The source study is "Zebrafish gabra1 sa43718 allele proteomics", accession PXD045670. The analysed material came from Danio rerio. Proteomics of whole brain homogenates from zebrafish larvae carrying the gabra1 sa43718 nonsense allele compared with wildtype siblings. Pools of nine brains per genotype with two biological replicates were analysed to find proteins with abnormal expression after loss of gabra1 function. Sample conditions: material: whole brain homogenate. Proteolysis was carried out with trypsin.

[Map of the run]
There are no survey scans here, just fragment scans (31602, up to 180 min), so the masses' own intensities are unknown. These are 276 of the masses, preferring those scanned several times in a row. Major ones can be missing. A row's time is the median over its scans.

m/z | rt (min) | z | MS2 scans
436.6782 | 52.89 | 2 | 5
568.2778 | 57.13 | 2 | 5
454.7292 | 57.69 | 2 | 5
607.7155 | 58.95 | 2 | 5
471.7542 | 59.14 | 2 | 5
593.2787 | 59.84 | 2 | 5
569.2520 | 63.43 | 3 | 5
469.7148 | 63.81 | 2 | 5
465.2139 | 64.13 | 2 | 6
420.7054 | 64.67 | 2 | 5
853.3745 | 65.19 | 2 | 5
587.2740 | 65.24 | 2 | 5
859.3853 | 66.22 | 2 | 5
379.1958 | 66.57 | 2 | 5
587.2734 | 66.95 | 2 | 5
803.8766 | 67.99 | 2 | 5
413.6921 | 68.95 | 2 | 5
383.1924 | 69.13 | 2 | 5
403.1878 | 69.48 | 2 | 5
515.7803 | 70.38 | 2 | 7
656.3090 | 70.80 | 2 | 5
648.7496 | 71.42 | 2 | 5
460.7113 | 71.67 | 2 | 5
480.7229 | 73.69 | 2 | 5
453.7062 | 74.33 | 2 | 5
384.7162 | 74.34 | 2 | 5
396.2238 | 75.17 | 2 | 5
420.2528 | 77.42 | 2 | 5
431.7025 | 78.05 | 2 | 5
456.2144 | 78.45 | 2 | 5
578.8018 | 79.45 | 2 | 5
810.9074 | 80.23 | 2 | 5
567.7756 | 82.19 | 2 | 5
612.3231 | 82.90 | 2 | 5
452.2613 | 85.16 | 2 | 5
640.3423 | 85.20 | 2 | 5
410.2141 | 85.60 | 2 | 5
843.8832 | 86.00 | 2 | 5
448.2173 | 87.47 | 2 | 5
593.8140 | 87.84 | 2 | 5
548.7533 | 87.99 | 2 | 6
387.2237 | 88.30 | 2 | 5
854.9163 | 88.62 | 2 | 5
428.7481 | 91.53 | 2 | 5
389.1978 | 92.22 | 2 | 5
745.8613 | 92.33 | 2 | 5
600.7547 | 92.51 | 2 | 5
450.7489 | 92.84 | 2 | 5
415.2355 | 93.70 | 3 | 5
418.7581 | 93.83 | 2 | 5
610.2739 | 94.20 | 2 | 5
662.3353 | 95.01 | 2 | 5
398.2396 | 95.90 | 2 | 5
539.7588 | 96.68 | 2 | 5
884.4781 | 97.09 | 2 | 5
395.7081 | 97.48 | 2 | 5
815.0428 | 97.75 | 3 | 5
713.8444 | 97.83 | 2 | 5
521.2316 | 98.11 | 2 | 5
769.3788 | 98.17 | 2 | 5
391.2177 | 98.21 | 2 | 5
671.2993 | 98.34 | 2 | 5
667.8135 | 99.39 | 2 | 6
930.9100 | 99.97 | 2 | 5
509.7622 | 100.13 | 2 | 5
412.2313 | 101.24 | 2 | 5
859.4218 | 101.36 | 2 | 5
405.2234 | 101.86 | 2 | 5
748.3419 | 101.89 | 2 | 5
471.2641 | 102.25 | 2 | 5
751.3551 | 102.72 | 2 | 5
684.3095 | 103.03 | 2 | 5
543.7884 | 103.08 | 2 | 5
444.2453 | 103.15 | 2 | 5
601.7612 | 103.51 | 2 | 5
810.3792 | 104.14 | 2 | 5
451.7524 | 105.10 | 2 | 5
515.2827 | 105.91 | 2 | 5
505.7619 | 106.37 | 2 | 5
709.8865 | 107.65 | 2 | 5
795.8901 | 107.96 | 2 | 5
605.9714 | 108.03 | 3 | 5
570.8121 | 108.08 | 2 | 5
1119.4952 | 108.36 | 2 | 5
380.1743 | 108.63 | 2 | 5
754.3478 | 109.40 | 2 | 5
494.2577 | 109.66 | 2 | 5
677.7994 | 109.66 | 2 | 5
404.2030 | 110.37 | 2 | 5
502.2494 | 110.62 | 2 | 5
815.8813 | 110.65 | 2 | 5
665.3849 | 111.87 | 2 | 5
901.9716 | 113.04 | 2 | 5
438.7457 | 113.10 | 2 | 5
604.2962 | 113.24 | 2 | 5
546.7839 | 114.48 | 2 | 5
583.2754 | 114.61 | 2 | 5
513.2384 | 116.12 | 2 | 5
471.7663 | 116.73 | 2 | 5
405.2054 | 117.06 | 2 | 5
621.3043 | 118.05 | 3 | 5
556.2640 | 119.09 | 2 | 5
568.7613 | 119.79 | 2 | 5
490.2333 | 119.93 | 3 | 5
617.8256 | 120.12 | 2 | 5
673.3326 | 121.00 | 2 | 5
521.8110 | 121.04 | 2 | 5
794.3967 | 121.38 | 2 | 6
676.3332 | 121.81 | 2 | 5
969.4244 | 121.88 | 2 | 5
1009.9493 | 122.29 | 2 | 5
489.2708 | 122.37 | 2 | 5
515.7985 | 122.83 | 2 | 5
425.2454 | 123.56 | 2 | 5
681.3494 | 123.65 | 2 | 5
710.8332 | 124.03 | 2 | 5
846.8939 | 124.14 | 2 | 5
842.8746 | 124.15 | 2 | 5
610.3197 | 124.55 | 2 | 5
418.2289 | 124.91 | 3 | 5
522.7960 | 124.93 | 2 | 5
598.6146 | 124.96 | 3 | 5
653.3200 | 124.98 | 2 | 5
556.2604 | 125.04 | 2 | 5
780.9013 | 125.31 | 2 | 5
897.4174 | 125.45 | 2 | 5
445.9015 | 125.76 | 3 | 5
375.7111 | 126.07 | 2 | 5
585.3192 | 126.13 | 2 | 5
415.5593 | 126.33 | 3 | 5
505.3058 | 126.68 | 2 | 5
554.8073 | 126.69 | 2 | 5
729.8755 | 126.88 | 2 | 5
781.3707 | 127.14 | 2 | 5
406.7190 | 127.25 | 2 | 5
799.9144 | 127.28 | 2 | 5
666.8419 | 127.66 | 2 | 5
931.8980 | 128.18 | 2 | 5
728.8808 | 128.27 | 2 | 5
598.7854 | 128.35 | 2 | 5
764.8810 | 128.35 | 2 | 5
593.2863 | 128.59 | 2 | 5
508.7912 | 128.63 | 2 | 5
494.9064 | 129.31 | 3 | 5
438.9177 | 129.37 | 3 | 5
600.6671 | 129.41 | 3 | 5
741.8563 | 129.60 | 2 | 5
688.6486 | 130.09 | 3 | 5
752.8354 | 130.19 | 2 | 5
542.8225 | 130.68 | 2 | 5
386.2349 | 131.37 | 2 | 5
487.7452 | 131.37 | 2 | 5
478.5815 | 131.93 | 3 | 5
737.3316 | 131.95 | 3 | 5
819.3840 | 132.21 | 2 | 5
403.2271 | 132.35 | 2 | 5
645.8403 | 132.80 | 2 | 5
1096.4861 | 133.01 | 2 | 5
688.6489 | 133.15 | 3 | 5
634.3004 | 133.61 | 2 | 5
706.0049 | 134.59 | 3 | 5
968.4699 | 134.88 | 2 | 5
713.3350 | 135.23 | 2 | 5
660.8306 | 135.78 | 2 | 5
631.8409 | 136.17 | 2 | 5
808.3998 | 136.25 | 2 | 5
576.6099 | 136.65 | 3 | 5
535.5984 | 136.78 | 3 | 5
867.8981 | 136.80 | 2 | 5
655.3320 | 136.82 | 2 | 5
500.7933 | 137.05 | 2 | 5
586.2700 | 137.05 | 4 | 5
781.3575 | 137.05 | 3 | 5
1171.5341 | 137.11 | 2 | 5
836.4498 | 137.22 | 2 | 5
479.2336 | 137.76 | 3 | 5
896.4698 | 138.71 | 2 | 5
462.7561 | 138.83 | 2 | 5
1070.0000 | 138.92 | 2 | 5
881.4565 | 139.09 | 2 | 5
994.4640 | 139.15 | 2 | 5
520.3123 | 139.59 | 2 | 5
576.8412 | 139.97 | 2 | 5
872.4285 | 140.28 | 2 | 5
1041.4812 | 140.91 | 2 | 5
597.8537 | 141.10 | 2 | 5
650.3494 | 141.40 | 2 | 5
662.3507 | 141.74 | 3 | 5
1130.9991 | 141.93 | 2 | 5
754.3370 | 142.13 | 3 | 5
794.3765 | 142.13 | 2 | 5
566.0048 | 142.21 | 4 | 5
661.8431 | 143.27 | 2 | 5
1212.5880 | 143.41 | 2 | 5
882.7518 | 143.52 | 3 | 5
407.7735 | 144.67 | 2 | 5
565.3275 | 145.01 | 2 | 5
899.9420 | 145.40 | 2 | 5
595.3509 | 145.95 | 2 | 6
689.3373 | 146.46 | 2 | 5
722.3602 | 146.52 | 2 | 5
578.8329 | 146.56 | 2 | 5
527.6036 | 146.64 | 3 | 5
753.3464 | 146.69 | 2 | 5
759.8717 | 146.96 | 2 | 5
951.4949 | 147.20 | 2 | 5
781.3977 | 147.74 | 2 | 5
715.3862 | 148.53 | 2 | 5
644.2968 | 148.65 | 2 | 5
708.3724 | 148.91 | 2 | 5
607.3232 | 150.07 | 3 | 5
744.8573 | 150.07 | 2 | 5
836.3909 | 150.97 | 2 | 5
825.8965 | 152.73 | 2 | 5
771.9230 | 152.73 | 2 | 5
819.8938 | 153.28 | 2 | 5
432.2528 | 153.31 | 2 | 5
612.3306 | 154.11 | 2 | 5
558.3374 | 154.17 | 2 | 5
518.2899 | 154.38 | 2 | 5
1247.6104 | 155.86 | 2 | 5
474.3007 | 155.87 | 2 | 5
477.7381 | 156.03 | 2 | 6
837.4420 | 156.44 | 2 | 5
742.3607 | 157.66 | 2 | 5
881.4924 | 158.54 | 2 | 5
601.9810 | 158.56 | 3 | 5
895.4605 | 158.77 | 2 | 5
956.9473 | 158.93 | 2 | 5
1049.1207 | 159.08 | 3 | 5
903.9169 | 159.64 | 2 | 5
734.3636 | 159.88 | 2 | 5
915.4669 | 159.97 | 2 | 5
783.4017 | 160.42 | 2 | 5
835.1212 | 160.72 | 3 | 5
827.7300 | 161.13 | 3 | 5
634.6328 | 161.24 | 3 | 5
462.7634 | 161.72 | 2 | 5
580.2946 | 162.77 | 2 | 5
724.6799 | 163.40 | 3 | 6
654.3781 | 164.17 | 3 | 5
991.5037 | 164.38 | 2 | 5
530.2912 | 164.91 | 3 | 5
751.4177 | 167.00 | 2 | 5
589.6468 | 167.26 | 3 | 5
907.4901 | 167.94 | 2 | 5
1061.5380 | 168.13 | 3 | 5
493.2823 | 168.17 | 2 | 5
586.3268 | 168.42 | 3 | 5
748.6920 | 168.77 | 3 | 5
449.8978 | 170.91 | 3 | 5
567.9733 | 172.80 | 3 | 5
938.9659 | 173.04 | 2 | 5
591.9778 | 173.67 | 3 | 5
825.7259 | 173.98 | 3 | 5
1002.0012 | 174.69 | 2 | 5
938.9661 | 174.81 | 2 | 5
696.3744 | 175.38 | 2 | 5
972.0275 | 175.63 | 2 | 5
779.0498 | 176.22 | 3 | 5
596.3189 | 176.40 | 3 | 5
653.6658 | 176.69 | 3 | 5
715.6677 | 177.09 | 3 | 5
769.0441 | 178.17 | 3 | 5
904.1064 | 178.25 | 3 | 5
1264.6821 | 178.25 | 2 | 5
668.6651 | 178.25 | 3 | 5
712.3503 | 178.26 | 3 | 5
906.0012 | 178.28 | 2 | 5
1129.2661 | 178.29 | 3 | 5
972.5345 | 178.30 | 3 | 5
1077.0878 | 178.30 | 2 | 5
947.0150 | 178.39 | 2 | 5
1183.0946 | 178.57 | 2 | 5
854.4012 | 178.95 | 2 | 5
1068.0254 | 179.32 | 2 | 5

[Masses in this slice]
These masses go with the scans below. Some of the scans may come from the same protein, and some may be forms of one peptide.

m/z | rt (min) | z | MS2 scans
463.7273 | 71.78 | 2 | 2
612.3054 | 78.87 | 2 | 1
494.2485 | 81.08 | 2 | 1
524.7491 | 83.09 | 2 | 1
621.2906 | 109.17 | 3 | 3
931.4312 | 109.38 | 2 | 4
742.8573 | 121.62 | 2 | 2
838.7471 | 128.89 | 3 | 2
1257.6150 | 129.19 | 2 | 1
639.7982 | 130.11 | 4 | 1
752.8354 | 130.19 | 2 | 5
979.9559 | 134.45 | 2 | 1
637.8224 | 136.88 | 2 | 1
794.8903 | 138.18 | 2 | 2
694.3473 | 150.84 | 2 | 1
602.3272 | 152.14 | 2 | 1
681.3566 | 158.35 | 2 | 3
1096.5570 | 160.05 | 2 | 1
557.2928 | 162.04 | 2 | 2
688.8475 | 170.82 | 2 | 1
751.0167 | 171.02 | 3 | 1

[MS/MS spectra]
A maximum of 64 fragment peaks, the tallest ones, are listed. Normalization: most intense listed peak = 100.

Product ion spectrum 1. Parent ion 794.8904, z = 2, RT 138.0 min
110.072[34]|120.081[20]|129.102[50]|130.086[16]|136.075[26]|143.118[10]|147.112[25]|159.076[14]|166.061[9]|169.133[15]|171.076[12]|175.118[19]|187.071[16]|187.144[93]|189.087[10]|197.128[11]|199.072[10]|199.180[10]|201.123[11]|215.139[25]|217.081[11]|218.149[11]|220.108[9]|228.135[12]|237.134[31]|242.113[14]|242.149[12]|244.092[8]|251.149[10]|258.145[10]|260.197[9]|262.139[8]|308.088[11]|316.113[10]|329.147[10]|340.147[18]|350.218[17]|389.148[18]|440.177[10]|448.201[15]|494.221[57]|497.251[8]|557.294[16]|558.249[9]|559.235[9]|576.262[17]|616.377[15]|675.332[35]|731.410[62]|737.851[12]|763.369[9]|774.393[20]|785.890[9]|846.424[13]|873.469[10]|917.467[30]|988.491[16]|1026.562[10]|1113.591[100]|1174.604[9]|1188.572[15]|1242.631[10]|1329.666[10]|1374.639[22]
Best hit: TIGEEADVVVQDEGK [98%]
Protein: Remodeling and spacing factor 1 (rsf1a, A0A8M1QHL2)
Fragment matches: 129.102: y1-H2O, 130.086: y1-NH3, 147.112: y1, 187.144: a2, 197.128: b2-H2O, 215.139: b2, 316.113: internal-GEE, 448.201: y4, 558.249: y5-H2O, 559.235: y5-NH3, 576.262: y5, 675.332: y6, 774.393: y7, 785.890: prec-H2O++, 873.469: y8, 988.491: y9, 1188.572: y11, 1374.639: y13
Looks chimeric with: TSASEPVADDLSLQR [z=2] - 175.118: y1, 189.087: b2, 616.377: y5, 846.424: y7, 917.467: y8, 1113.591: y10, 1242.631: y11, 1329.666: y12

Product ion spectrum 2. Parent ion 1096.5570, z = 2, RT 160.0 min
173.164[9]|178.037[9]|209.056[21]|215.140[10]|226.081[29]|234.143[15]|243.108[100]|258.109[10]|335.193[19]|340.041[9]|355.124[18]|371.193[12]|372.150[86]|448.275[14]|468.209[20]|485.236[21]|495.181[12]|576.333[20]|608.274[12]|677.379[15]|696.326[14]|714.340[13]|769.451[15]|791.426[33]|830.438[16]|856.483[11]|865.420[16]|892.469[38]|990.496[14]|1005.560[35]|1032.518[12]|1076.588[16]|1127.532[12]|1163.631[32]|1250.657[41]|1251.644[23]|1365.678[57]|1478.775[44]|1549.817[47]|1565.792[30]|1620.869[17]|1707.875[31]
Best hit: NQELSAALDSSALTNTQLTSK [99%]
Protein: Golgin subfamily A member 2 (golga2, A1IH00)
Fragment matches: 215.140: internal-LT, 226.081: b2-NH3, 234.143: y2, 243.108: b2, 258.109: internal-QE, 335.193: y3, 355.124: b3-NH3, 371.193: internal-QEL, 372.150: b3, 448.275: y4, 468.209: b4-NH3, 485.236: b4, 576.333: y5, 677.379: y6, 696.326: b7-H2O, 714.340: b7, 791.426: y7, 892.469: y8, 1005.560: y9, 1076.588: y10, 1163.631: y11, 1250.657: y12, 1365.678: y13, 1478.775: y14, 1549.817: y15, 1620.869: y16, 1707.875: y17

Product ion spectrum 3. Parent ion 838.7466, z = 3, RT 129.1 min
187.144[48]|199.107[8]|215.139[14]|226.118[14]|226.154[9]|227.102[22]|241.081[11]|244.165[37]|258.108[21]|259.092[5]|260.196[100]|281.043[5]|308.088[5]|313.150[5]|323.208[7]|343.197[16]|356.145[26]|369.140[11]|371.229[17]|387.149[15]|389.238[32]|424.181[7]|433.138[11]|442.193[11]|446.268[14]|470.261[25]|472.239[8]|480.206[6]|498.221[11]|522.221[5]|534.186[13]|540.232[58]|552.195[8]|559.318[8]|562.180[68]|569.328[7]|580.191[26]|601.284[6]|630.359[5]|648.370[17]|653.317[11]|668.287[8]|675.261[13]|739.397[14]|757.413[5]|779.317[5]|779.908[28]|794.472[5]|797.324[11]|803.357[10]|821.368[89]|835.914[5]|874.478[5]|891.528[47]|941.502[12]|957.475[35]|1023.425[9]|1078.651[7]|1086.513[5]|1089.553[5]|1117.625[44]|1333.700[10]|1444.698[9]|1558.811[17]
Best hit: TLQEEPEEPQSEPEPPKVPEPK [99%]
Protein: Thioredoxin domain-containing protein 5 (txndc5, F1R184)
Fragment matches: 187.144: a2, 215.139: b2, 226.154: y2-H2O, 244.165: y2, 313.150: internal-PQS, 323.208: internal-PPK, 343.197: b3, 356.145: internal-EEP, 369.140: internal-QEE-H2O, 387.149: internal-QEE, 442.193: internal-EPQS, 446.268: y8++, 470.261: y4, 472.239: b4, 559.318: y10++, 569.328: y5, 601.284: b5, 648.370: internal-PEPPKV, 668.287: internal-PEEPQS, 779.908: y14++, 794.472: y7, 835.914: y15-NH3++, 891.528: y8, 957.475: y17++, 1086.513: y19++, 1117.625: y10, 1333.700: y12, 1558.811: y14

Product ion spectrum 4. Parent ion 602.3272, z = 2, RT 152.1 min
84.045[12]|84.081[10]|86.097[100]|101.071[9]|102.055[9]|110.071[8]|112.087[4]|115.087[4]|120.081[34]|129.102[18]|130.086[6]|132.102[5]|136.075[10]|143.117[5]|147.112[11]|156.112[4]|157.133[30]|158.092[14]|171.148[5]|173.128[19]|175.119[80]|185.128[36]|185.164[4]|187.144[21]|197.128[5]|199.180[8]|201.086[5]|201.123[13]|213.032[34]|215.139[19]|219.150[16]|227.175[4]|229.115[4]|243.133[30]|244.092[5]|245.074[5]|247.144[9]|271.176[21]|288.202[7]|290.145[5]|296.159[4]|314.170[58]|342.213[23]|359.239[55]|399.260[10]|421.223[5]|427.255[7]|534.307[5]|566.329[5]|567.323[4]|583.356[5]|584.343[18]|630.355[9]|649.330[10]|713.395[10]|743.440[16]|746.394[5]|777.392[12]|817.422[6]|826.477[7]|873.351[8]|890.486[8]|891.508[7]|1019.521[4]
Best hit: LAELQDLVM[Oxidation]R [90%]
Protein: Golgin subfamily A member 2 (golga2, A1IH00)
Fragment matches: 84.045: Imm-E-H2O, 86.097: Imm-L/I, 101.071: Imm-Q, 102.055: Imm-E, 112.087: Imm-R-NH3, 157.133: a2, 158.092: y1-NH3, 175.119: y1, 185.128: b2, 296.159: b3-H2O, 314.170: b3, 399.260: a4, 421.223: y3, 427.255: b4, 534.307: y4, 649.330: y5, 713.395: y6-CH4SO, 777.392: y6, 826.477: y7-CH4SO, 890.486: y7, 1019.521: y8

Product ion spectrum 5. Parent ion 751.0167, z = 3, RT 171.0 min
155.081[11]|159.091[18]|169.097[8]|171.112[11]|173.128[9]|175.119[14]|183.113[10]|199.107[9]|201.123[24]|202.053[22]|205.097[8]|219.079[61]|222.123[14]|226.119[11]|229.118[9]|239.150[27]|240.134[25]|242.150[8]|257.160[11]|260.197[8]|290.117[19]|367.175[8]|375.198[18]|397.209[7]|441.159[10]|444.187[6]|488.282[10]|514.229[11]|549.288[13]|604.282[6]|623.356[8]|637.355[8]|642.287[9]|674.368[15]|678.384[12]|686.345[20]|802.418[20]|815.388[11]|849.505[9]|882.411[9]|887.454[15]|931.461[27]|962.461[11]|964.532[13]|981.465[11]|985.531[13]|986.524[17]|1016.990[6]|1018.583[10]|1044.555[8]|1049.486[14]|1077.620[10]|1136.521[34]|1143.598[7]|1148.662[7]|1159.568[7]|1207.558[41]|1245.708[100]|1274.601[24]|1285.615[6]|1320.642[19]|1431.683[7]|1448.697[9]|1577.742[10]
Best hit: AM[Oxidation]APTWEQLASSFEHSDSIK [99%]
Protein: Thioredoxin domain-containing protein 5 (txndc5, F1R184)
Fragment matches: 155.081: b2-CH4SO, 159.091: Imm-W, 219.079: b2, 226.119: b3-CH4SO, 260.197: y2, 290.117: b3, 444.187: internal-WEQ, 514.229: internal-PTWE, 549.288: y5, 604.282: y11++, 642.287: internal-PTWEQ, 686.345: y6, 815.388: y7, 882.411: y15++, 962.461: y8, 981.465: y17++, 1016.990: y18++, 1049.486: y9, 1136.521: y10, 1207.558: y11, 1320.642: y12, 1431.683: y13-NH3, 1448.697: y13, 1577.742: y14

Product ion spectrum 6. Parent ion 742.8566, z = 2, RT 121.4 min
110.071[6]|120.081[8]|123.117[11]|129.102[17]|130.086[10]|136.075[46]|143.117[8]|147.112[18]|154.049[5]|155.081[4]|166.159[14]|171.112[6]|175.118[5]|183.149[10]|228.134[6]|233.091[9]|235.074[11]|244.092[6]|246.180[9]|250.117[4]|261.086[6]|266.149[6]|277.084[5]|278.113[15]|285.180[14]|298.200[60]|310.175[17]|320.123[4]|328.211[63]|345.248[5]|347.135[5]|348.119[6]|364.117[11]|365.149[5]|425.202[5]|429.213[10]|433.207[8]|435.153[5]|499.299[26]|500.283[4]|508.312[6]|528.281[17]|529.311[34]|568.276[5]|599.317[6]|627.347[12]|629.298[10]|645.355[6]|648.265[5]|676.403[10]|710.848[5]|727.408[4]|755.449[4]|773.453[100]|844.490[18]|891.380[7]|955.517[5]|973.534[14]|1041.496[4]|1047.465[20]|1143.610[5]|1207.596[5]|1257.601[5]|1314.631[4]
Best hit: YNSM[Oxidation]EAPPAYVVK [99%]
Protein: Thioredoxin domain-containing protein 5 (txndc5, F1R184)
Fragment matches: 129.102: y1-H2O, 130.086: y1-NH3, 136.075: Imm-Y, 147.112: y1, 246.180: y2, 250.117: a2, 261.086: b2-NH3, 266.149: internal-APP, 278.113: b2, 345.248: y3, 347.135: b3-H2O, 348.119: b3-NH3, 364.117: internal-SM[Oxidation]E, 429.213: internal-PPAY, 435.153: internal-SM[Oxidation]EA, 508.312: y4, 528.281: internal-PPAYV, 627.347: internal-PPAYVV, 648.265: b6-CH4SO, 676.403: y6, 773.453: y7, 844.490: y8, 955.517: y9-H2O, 973.534: y9, 1207.596: y11

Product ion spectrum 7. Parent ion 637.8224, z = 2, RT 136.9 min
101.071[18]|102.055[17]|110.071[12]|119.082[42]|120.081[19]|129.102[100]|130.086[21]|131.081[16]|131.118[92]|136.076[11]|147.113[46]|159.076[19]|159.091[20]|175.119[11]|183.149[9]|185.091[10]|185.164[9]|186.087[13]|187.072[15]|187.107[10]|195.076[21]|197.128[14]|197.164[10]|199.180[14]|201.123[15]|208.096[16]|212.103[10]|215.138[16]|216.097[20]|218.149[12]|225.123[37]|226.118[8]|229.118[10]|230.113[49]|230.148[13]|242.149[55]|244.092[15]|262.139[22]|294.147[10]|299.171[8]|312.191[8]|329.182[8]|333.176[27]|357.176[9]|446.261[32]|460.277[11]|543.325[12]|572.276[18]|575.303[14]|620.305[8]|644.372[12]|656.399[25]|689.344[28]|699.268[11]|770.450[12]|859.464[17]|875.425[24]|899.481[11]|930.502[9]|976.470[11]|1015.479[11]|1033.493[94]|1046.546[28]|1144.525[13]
Best hit: LQGTWNELADK [99%]
Protein: Thioredoxin domain-containing protein 5 (txndc5, F1R184)
Fragment matches: 101.071: Imm-Q, 102.055: Imm-E, 129.102: y1-H2O, 130.086: y1-NH3, 147.113: y1, 159.091: Imm-W, 225.123: b2-NH3, 242.149: b2, 262.139: y2, 299.171: b3, 333.176: y3, 357.176: internal-NEL, 446.261: y4, 572.276: y10-H2O++, 575.303: y5, 689.344: y6, 875.425: y7, 976.470: y8, 1015.479: y9-H2O, 1033.493: y9, 1144.525: y10-NH3
Looks chimeric with: TQFENPVLEAK [z=2] - 218.149: y2, 230.113: b2, 460.277: y4, 656.399: y6, 899.481: y8, 1046.546: y9

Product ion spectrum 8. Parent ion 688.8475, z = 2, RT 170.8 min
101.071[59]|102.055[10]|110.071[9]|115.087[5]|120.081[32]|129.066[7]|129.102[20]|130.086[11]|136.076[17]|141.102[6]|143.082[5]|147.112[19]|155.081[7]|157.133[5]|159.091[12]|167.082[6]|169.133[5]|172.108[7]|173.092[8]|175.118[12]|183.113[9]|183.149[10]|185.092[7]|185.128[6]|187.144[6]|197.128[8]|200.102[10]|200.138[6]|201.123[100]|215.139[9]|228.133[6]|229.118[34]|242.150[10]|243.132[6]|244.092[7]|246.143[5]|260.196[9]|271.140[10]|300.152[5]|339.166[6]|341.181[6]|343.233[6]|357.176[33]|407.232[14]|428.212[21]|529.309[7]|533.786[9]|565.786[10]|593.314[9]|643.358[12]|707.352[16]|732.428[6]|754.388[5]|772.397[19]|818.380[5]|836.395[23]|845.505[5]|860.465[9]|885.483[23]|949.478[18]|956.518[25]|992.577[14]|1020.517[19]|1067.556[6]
Best hit: DLQALENWM[Oxidation]LK [99%]
Protein: Thioredoxin domain-containing protein 5 (txndc5, F1R184)
Fragment matches: 101.071: Imm-Q, 102.055: Imm-E, 129.102: y1-H2O, 130.086: y1-NH3, 147.112: y1, 157.133: internal-AL-CO, 159.091: Imm-W, 172.108: internal-QA-CO, 185.128: internal-AL, 200.102: internal-QA, 201.123: a2, 215.139: internal-LE-CO, 229.118: b2, 242.150: internal-LQ, 243.132: internal-LE, 244.092: internal-EN, 260.196: y2, 339.166: b3-H2O, 343.233: y3-CH4SO, 357.176: b3, 407.232: y3, 428.212: b4, 529.309: y4-CH4SO, 565.786: y9-H2O++, 593.314: y4, 643.358: y5-CH4SO, 707.352: y5, 772.397: y6-CH4SO, 818.380: y6-H2O, 836.395: y6, 885.483: y7-CH4SO, 949.478: y7, 956.518: y8-CH4SO, 1020.517: y8

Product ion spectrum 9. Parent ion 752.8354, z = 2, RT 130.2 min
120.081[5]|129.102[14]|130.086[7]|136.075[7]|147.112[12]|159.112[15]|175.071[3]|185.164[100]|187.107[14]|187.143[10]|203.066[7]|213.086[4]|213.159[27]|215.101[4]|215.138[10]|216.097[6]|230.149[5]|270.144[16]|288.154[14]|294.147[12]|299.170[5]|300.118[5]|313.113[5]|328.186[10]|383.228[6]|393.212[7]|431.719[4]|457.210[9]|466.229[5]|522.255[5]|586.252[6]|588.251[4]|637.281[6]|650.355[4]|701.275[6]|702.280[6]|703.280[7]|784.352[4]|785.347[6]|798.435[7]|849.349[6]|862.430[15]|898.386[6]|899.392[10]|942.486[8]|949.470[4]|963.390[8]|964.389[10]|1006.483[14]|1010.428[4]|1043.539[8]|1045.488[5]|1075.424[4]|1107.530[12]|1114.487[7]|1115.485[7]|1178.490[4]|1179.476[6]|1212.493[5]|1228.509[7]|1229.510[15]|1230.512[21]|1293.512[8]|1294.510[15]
Best hit: LVDSQNFDEYM[Oxidation]K [99%]
Protein: Brain-type fatty acid-binding protein (fabp7a, Q9I8N9)
Fragment matches: 120.081: Imm-F, 129.102: y1-H2O, 130.086: y1-NH3, 136.075: Imm-Y, 147.112: y1, 185.164: a2, 213.159: b2, 230.149: y2-CH4SO, 294.147: y2, 328.186: b3, 393.212: y3-CH4SO, 457.210: y3, 522.255: y4-CH4SO, 586.252: y4, 637.281: y5-CH4SO, 701.275: y5, 784.352: y6-CH4SO, 898.386: y7-CH4SO, 1228.509: y10-CH4SO

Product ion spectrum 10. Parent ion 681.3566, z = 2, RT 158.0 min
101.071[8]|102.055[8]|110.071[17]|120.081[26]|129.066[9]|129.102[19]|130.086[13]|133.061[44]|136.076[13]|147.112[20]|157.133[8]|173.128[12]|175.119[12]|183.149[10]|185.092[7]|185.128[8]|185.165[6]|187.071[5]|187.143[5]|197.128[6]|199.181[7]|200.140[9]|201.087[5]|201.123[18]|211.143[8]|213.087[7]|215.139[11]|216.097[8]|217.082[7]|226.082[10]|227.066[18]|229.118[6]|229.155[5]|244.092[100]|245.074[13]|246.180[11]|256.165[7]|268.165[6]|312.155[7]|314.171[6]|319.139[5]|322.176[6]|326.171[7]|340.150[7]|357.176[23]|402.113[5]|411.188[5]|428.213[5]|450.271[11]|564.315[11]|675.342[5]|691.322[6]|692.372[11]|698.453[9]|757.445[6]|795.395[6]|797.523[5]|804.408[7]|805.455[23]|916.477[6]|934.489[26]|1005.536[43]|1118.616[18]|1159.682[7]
Best hit: DQLAELQNGFVK [99%]
Protein: Golgin subfamily A member 2 (golga2, A1IH00)
Fragment matches: 101.071: Imm-Q, 102.055: Imm-E, 120.081: Imm-F, 129.102: y1-H2O, 130.086: y1-NH3, 147.112: y1, 157.133: internal-LA-CO, 185.128: internal-LA, 201.087: internal-AE, 216.097: a2, 226.082: b2-H2O, 227.066: b2-NH3, 229.155: y2-NH3, 244.092: b2, 246.180: y2, 314.171: internal-LAE, 319.139: internal-NGF, 340.150: b3-NH3, 357.176: b3, 411.188: b4-NH3, 428.213: b4, 450.271: y4, 564.315: y5, 675.342: y6-NH3, 692.372: y6, 805.455: y7, 934.489: y8, 1005.536: y9, 1118.616: y10

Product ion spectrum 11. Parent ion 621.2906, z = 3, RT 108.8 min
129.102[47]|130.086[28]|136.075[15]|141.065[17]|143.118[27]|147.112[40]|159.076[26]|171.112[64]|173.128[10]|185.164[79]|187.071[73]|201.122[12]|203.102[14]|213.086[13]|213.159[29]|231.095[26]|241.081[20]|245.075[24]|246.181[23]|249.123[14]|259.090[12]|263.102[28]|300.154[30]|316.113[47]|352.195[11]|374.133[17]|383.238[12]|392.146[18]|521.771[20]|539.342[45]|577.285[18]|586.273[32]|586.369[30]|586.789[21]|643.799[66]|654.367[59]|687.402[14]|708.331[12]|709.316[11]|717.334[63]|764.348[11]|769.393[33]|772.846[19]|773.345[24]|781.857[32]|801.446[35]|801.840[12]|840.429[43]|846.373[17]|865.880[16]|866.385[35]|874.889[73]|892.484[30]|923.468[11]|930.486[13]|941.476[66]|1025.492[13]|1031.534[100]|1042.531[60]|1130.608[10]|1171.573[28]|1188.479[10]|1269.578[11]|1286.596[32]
Best hit: LGEEFDETTADDRHVK [99%]
Protein: Brain-type fatty acid-binding protein (fabp7a, Q9I8N9)
Fragment matches: 129.102: y1-H2O, 130.086: y1-NH3, 143.118: a2, 147.112: y1, 159.076: internal-GE-CO, 171.112: b2, 187.071: internal-GE, 203.102: internal-TT, 213.086: internal-ET-H2O, 231.095: internal-ET, 241.081: internal-EE-H2O, 245.075: internal-DE, 246.181: y2, 259.090: internal-EE, 263.102: internal-FD, 300.154: b3, 316.113: internal-GEE, 374.133: internal-EFD-H2O, 383.238: y3, 392.146: internal-EFD, 521.771: y9++, 539.342: y4, 577.285: y10-H2O++, 643.799: y11++, 654.367: y5, 708.331: y12-H2O++, 717.334: y12++, 769.393: y6, 772.846: y13-H2O++, 773.345: y13-NH3++, 781.857: y13++, 840.429: y7, 846.373: y14++, 865.880: y15-H2O++, 874.889: y15++, 923.468: y8-H2O, 941.476: y8, 1025.492: y9-NH3, 1042.531: y9, 1171.573: y10, 1269.578: y11-NH3, 1286.596: y11

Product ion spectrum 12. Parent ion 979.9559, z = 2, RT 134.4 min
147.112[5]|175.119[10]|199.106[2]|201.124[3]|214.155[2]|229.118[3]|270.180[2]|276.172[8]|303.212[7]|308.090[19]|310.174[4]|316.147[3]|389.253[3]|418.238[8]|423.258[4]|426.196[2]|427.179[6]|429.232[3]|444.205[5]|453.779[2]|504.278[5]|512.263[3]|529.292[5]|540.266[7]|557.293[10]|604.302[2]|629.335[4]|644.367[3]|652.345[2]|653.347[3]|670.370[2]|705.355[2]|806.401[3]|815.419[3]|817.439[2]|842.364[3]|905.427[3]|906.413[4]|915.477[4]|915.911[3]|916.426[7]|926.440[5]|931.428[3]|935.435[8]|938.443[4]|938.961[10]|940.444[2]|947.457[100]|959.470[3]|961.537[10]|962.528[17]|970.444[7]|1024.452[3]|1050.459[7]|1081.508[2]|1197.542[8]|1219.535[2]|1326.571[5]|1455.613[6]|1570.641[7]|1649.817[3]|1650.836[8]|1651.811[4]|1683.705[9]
Best hit: FKLDEEFDETTADDRK [99%]
Protein: a variant or close relative of Brain-type fatty acid-binding protein (fabp7a, Q9I8N9)
Fragment matches: 147.112: y1, 276.172: b2, 303.212: y2, 389.253: b3, 418.238: y3, 504.278: b4, 604.302: y5, 705.355: y6, 806.401: y7, 842.364: y14++, 906.413: y15++, 935.435: y8, 1024.452: b8, 1050.459: y9, 1197.542: y10, 1326.571: y11, 1455.613: y12, 1570.641: y13

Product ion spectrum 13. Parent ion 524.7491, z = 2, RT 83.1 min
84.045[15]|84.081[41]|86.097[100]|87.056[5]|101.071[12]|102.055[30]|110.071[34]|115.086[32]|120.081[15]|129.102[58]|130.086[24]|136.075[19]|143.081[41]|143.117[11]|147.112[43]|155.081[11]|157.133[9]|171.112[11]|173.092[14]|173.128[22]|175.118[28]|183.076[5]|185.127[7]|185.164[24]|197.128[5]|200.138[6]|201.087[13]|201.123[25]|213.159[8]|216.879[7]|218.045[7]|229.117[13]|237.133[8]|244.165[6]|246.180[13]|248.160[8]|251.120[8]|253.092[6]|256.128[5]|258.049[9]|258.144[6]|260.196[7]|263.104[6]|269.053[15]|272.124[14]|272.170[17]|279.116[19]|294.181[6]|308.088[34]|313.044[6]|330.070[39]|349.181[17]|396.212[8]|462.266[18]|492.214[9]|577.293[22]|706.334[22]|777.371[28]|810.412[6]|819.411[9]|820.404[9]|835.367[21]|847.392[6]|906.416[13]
Best hit: AAEAEDLSSR [99%]
Protein: Golgin subfamily A member 2 (golga2, A1IH00)
Fragment matches: 84.045: Imm-E-H2O, 86.097: Imm-L/I, 102.055: Imm-E, 115.086: a2, 143.081: b2, 175.118: y1, 272.124: b3, 349.181: y3, 462.266: y4, 577.293: y5, 706.334: y6, 777.371: y7, 906.416: y8

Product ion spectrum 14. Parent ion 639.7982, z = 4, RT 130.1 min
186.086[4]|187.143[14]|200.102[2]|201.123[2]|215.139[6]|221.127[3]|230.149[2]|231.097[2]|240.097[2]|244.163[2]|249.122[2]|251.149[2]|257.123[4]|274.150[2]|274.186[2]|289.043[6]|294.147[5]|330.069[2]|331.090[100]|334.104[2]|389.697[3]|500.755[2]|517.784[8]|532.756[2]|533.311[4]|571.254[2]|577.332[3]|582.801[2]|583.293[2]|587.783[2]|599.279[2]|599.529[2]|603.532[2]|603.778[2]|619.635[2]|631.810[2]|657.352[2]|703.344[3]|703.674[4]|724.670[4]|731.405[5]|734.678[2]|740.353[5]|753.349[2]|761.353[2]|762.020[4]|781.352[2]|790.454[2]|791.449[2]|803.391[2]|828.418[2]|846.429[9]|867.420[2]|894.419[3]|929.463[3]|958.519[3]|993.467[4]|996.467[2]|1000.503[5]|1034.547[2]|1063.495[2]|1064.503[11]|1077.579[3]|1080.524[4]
Best hit: AGQQGEEHNGGRDLESLHSFIM[Oxidation]K [90%]
Protein: Thioredoxin domain-containing protein 5 (txndc5, F1R184)
Fragment matches: 230.149: y2-CH4SO, 240.097: b3-NH3, 257.123: b3, 294.147: y2, 389.697: y6++, 577.332: y5-CH4SO, 619.635: y16+++, 724.670: y19+++, 761.353: y6-NH3, 803.391: y14++, 993.467: y17++

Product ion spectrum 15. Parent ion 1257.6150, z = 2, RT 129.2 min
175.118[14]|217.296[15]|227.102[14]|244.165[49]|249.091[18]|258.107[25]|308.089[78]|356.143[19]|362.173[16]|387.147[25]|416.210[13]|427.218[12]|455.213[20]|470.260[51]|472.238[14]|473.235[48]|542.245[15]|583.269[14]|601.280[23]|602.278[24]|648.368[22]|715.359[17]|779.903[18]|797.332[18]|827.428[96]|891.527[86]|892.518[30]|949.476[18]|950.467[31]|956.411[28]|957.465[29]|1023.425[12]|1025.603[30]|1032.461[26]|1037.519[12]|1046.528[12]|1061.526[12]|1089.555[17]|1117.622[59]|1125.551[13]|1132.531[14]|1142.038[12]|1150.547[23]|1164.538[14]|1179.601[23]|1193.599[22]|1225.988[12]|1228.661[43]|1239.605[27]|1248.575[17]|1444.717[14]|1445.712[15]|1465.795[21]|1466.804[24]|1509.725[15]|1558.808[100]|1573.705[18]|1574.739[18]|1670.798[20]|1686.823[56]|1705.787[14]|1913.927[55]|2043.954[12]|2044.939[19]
Same neutral mass as scan 3, in a different charge state and at about the same time. Shared peaks include that scan's b5, y2, y4, y8, y10, y14, y14++ and y17++.
Best hit: TLQEEPEEPQSEPEPPKVPEPK [90%]
Protein: Thioredoxin domain-containing protein 5 (txndc5, F1R184)
Fragment matches: 244.165: y2, 356.143: internal-EEP, 387.147: internal-QEE, 455.213: b4-NH3, 470.260: y4, 472.238: b4, 583.269: b5-H2O, 601.280: b5, 648.368: internal-PEPPKV, 779.903: y14++, 891.527: y8, 956.411: b8, 957.465: y17++, 1117.622: y10, 1142.038: y20-NH3++, 1150.547: y20++, 1228.661: y11-H2O, 1444.717: y13-NH3, 1445.712: y13-NH3 M+1, 1558.808: y14, 1913.927: y17, 2044.939: b18

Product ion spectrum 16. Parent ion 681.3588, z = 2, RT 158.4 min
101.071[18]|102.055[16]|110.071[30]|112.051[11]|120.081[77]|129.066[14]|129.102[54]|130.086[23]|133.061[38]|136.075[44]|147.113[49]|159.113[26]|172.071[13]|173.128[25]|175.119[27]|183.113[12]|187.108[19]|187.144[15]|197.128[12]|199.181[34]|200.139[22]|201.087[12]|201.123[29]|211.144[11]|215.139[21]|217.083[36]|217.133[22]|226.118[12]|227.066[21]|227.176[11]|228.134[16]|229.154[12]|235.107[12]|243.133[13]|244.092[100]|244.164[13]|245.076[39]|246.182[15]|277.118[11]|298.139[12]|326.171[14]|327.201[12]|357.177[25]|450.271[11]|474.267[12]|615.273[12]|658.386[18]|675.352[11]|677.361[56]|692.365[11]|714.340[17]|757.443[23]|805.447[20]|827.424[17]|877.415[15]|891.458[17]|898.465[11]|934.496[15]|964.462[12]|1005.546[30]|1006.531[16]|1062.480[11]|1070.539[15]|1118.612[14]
The same precursor as scan 10 and at about the same time. Shared peaks include scan 10's y1, y2, y4, y6, y7, y8, y9 and y10.
Best hit: DQLAELQNGFVK [99%]
Protein: Golgin subfamily A member 2 (golga2, A1IH00)
Fragment matches: 101.071: Imm-Q, 102.055: Imm-E, 120.081: Imm-F, 129.102: y1-H2O, 130.086: y1-NH3, 147.113: y1, 227.066: b2-NH3, 229.154: y2-NH3, 244.092: b2, 246.182: y2, 357.177: b3, 450.271: y4, 675.352: y6-NH3, 692.365: y6, 805.447: y7, 934.496: y8, 1005.546: y9, 1118.612: y10

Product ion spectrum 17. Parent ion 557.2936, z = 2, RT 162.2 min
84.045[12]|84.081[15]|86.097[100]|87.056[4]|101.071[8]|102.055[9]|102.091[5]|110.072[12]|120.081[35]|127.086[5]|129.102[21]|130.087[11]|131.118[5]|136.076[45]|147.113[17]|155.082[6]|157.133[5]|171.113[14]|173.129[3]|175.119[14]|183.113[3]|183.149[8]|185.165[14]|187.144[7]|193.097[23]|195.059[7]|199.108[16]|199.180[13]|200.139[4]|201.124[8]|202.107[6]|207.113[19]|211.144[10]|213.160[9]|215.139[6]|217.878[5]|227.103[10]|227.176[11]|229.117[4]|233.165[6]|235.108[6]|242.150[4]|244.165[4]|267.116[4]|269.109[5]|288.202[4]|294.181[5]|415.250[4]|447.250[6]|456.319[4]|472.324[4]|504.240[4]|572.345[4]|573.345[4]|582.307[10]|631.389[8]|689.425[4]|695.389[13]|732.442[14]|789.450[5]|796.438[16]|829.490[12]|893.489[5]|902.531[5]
Best hit: GYPTLLM[Oxidation]FR [99%]
Protein: Thioredoxin domain-containing protein 5 (txndc5, F1R184)
Fragment matches: 86.097: Imm-L/I, 120.081: Imm-F, 136.076: Imm-Y, 175.119: y1, 193.097: a2, 415.250: y7-CH4SO++, 447.250: y7++, 582.307: y4, 631.389: y5-CH4SO, 695.389: y5, 732.442: y6-CH4SO, 796.438: y6, 829.490: y7-CH4SO, 893.489: y7

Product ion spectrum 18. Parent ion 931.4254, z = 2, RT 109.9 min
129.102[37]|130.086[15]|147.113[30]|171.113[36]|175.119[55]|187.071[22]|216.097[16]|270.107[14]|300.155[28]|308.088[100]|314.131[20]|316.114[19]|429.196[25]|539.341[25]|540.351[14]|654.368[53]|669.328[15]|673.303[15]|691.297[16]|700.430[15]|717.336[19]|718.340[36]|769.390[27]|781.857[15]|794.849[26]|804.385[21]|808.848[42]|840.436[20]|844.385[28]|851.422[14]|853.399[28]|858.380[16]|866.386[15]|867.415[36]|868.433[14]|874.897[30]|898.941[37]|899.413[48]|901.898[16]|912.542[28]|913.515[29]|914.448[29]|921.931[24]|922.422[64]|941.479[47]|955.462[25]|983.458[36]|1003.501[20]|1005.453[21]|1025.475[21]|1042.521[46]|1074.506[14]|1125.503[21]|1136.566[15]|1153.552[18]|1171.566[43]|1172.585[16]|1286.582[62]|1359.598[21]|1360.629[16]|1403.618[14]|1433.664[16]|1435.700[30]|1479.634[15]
Same neutral mass as scan 11, in a different charge state. The peaks in common include scan 11's y7, y8, y9, y10, y11, y12++, y13++ and y15++.
Best hit: LGEEFDETTADDRHVK [90%]
Protein: Brain-type fatty acid-binding protein (fabp7a, Q9I8N9)
Fragment matches: 129.102: y1-H2O, 130.086: y1-NH3, 147.113: y1, 171.113: b2, 187.071: internal-GE, 300.155: b3, 316.114: internal-GEE, 429.196: b4, 539.341: y4, 654.368: y5, 691.297: b6, 717.336: y12++, 769.390: y6, 781.857: y13++, 808.848: b14++, 840.436: y7, 858.380: b15++, 866.386: y15-NH3++, 874.897: y15++, 922.422: prec-H2O++, 941.479: y8, 1042.521: y9, 1153.552: y10-H2O, 1171.566: y10, 1286.582: y11, 1433.664: y12, 1479.634: b13

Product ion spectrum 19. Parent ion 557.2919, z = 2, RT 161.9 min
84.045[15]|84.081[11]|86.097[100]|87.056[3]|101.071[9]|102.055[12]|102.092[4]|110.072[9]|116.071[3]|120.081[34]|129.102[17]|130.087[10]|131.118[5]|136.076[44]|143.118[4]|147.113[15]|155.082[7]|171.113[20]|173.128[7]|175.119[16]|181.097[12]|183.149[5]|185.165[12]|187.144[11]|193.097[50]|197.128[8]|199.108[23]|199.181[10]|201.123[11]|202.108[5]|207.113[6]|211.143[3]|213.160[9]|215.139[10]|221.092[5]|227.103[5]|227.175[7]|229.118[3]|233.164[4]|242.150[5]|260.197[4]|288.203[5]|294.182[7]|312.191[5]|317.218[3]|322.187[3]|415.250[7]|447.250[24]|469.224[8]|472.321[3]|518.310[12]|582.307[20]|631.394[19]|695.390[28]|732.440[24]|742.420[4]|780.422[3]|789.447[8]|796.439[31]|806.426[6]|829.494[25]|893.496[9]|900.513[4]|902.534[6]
Same precursor as scan 17 and at about the same time. Shared peaks include that scan's y1, y4, y5, y6, y7 and y7++.
Best hit: GYPTLLM[Oxidation]FR [99%]
Protein: Thioredoxin domain-containing protein 5 (txndc5, F1R184)
Fragment matches: 86.097: Imm-L/I, 120.081: Imm-F, 136.076: Imm-Y, 171.113: internal-PT-CO, 175.119: y1, 181.097: internal-PT-H2O, 187.144: internal-TL-CO, 193.097: a2, 197.128: internal-TL-H2O, 199.108: internal-PT, 199.181: internal-LL-CO, 215.139: internal-TL, 221.092: b2, 227.175: internal-LL, 294.182: internal-PTL-H2O, 312.191: internal-PTL, 322.187: y2, 415.250: y7-CH4SO++, 447.250: y7++, 469.224: y3, 518.310: y4-CH4SO, 582.307: y4, 631.394: y5-CH4SO, 695.390: y5, 732.440: y6-CH4SO, 796.439: y6, 829.494: y7-CH4SO, 893.496: y7

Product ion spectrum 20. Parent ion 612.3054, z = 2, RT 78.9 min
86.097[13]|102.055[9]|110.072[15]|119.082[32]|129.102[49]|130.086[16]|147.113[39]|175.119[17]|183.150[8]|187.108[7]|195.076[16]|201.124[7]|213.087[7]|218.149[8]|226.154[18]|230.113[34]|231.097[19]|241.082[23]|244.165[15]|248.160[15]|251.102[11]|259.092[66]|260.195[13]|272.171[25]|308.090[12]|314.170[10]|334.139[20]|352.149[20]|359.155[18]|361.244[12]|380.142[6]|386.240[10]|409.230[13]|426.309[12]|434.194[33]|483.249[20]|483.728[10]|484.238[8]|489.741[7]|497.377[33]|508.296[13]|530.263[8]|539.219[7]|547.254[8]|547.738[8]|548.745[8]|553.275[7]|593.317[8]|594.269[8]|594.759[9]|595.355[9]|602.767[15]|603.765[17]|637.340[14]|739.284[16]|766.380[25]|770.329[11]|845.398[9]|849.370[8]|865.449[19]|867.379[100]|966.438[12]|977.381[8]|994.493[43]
Best hit: TQEVEEVHPR [99%]
Protein: Cytoplasmic dynein 1 intermediate chain 1 isoform X1 (dync1i1b, A0A8M2B4F6)
Fragment matches: 102.055: Imm-E, 110.072: Imm-H, 175.119: y1, 213.087: b2-NH3, 230.113: b2, 272.171: y2, 359.155: b3, 409.230: y3, 508.296: y4, 637.340: y5, 766.380: y6, 865.449: y7, 994.493: y8

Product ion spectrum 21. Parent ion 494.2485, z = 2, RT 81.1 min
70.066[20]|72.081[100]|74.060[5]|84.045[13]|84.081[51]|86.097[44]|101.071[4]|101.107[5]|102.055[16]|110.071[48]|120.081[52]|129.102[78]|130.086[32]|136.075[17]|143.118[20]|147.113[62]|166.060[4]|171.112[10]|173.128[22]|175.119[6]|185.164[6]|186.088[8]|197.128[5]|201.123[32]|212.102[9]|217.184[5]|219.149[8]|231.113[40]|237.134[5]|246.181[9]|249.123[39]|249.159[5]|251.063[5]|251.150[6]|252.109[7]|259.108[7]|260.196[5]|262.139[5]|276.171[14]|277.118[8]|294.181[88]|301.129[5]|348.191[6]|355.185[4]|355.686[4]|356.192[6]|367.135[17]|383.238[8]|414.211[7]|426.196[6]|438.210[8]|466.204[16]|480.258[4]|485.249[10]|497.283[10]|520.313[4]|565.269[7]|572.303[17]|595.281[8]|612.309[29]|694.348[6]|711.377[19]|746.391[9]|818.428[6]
Best hit: EFVDNHVK [99%]
Protein: Thioredoxin domain-containing protein 5 (txndc5, F1R184)
Fragment matches: 72.081: Imm-V, 84.045: Imm-E-H2O, 84.081: Imm-K-NH3, 101.107: Imm-K, 102.055: a1, 110.071: Imm-H, 120.081: Imm-F, 129.102: y1-H2O, 130.086: y1-NH3, 147.113: y1, 237.134: internal-HV, 246.181: y2, 249.123: a2, 252.109: internal-NH, 259.108: b2-H2O, 277.118: b2, 348.191: a3, 356.192: y6++, 367.135: internal-DNH, 383.238: y3, 466.204: internal-VDNH, 480.258: y4-NH3, 497.283: y4, 595.281: y5-NH3, 612.309: y5, 694.348: y6-NH3, 711.377: y6

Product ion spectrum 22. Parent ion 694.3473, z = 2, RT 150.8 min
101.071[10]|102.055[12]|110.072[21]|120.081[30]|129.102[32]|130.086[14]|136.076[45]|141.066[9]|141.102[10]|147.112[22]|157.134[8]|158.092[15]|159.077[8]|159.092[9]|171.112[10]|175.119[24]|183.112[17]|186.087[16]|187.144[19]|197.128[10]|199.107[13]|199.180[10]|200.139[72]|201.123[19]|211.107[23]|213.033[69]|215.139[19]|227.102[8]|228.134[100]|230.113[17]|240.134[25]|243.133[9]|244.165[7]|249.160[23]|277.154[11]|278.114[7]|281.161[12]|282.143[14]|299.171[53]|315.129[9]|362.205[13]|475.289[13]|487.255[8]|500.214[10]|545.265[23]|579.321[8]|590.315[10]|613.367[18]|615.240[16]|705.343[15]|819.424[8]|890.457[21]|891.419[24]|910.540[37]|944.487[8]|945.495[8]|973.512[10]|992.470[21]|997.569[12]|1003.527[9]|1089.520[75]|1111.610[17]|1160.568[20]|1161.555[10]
Best hit: NLAPTWDDLSQK [99%]
Protein: Thioredoxin domain-containing protein 5 (txndc5, F1R184)
Fragment matches: 101.071: Imm-Q, 129.102: y1-H2O, 130.086: y1-NH3, 147.112: y1, 159.092: Imm-W, 171.112: internal-PT-CO, 183.112: internal-LS-H2O, 199.107: internal-PT, 200.139: a2, 201.123: internal-LS, 211.107: b2-NH3, 228.134: b2, 281.161: b3-H2O, 282.143: b3-NH3, 299.171: b3, 362.205: y3, 475.289: y4, 500.214: internal-PTWD, 545.265: y9++, 590.315: y5, 615.240: internal-PTWDD, 705.343: y6, 891.419: y7, 992.470: y8, 1089.520: y9, 1160.568: y10
Looks chimeric with: IYNSPSLPVIER [z=2] - 175.119: y1, 277.154: b2, 613.367: y5, 910.540: y8, 997.569: y9, 1111.610: y10

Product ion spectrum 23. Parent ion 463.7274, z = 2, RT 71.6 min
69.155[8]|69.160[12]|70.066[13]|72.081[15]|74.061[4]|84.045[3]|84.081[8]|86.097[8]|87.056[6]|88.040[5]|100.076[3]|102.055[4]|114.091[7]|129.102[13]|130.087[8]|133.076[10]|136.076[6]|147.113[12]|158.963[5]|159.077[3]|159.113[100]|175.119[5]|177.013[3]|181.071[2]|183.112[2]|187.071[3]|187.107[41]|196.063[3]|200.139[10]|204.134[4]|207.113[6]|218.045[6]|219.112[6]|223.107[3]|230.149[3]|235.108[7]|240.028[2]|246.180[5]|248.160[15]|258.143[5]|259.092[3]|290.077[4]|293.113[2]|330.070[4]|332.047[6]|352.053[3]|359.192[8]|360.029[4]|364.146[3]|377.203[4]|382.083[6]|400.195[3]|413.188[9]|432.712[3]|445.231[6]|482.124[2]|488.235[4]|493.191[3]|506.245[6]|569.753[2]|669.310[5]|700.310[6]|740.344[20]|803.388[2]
Best hit: no peptide assigned

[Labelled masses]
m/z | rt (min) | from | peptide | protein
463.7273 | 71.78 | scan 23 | not assigned | -
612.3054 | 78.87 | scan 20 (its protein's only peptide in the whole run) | TQEVEEVHPR | dync1i1b (rests on one peptide)
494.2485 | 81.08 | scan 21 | EFVDNHVK | txndc5
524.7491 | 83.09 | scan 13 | AAEAEDLSSR | golga2
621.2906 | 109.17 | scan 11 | LGEEFDETTADDRHVK | fabp7a
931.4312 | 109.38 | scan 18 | LGEEFDETTADDRHVK | fabp7a
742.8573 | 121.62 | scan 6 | YNSM[Oxidation]EAPPAYVVK | txndc5
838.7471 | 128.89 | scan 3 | TLQEEPEEPQSEPEPPKVPEPK | txndc5
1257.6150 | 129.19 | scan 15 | TLQEEPEEPQSEPEPPKVPEPK | txndc5
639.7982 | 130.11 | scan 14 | AGQQGEEHNGGRDLESLHSFIM[Oxidation]K | txndc5
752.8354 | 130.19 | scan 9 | LVDSQNFDEYM[Oxidation]K | fabp7a
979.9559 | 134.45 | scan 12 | FKLDEEFDETTADDRK | a variant or close relative of fabp7a
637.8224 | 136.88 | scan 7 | LQGTWNELADK | txndc5
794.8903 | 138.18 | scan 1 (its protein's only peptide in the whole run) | TIGEEADVVVQDEGK | rsf1a (rests on one peptide)
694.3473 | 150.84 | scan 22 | NLAPTWDDLSQK | txndc5
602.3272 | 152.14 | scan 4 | LAELQDLVM[Oxidation]R | golga2
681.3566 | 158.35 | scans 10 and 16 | DQLAELQNGFVK | golga2
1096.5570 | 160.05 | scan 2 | NQELSAALDSSALTNTQLTSK | golga2
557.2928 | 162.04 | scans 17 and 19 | GYPTLLM[Oxidation]FR | txndc5
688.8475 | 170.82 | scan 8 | DLQALENWM[Oxidation]LK | txndc5
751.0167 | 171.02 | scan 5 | AM[Oxidation]APTWEQLASSFEHSDSIK | txndc5

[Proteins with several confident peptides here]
- Scans 2, 4, 10, 13 and 16: 4 peptides of Golgin subfamily A member 2 (golga2, A1IH00). These scans cover residues 148-168, 237-246, 542-553 and 883-892 of its 1028 residues.
- Scans 3, 5, 6, 7, 8, 14, 15, 17, 19, 21 and 22: 9 peptides of Thioredoxin domain-containing protein 5 (txndc5, F1R184). These scans cover residues 63-86, 125-157, 191-210, 257-264, 326-337 and 366-397 of its 403 residues.
- Scans 9, 11, 12 and 18: 3 peptides of Brain-type fatty acid-binding protein (fabp7a, Q9I8N9) or of its close relatives.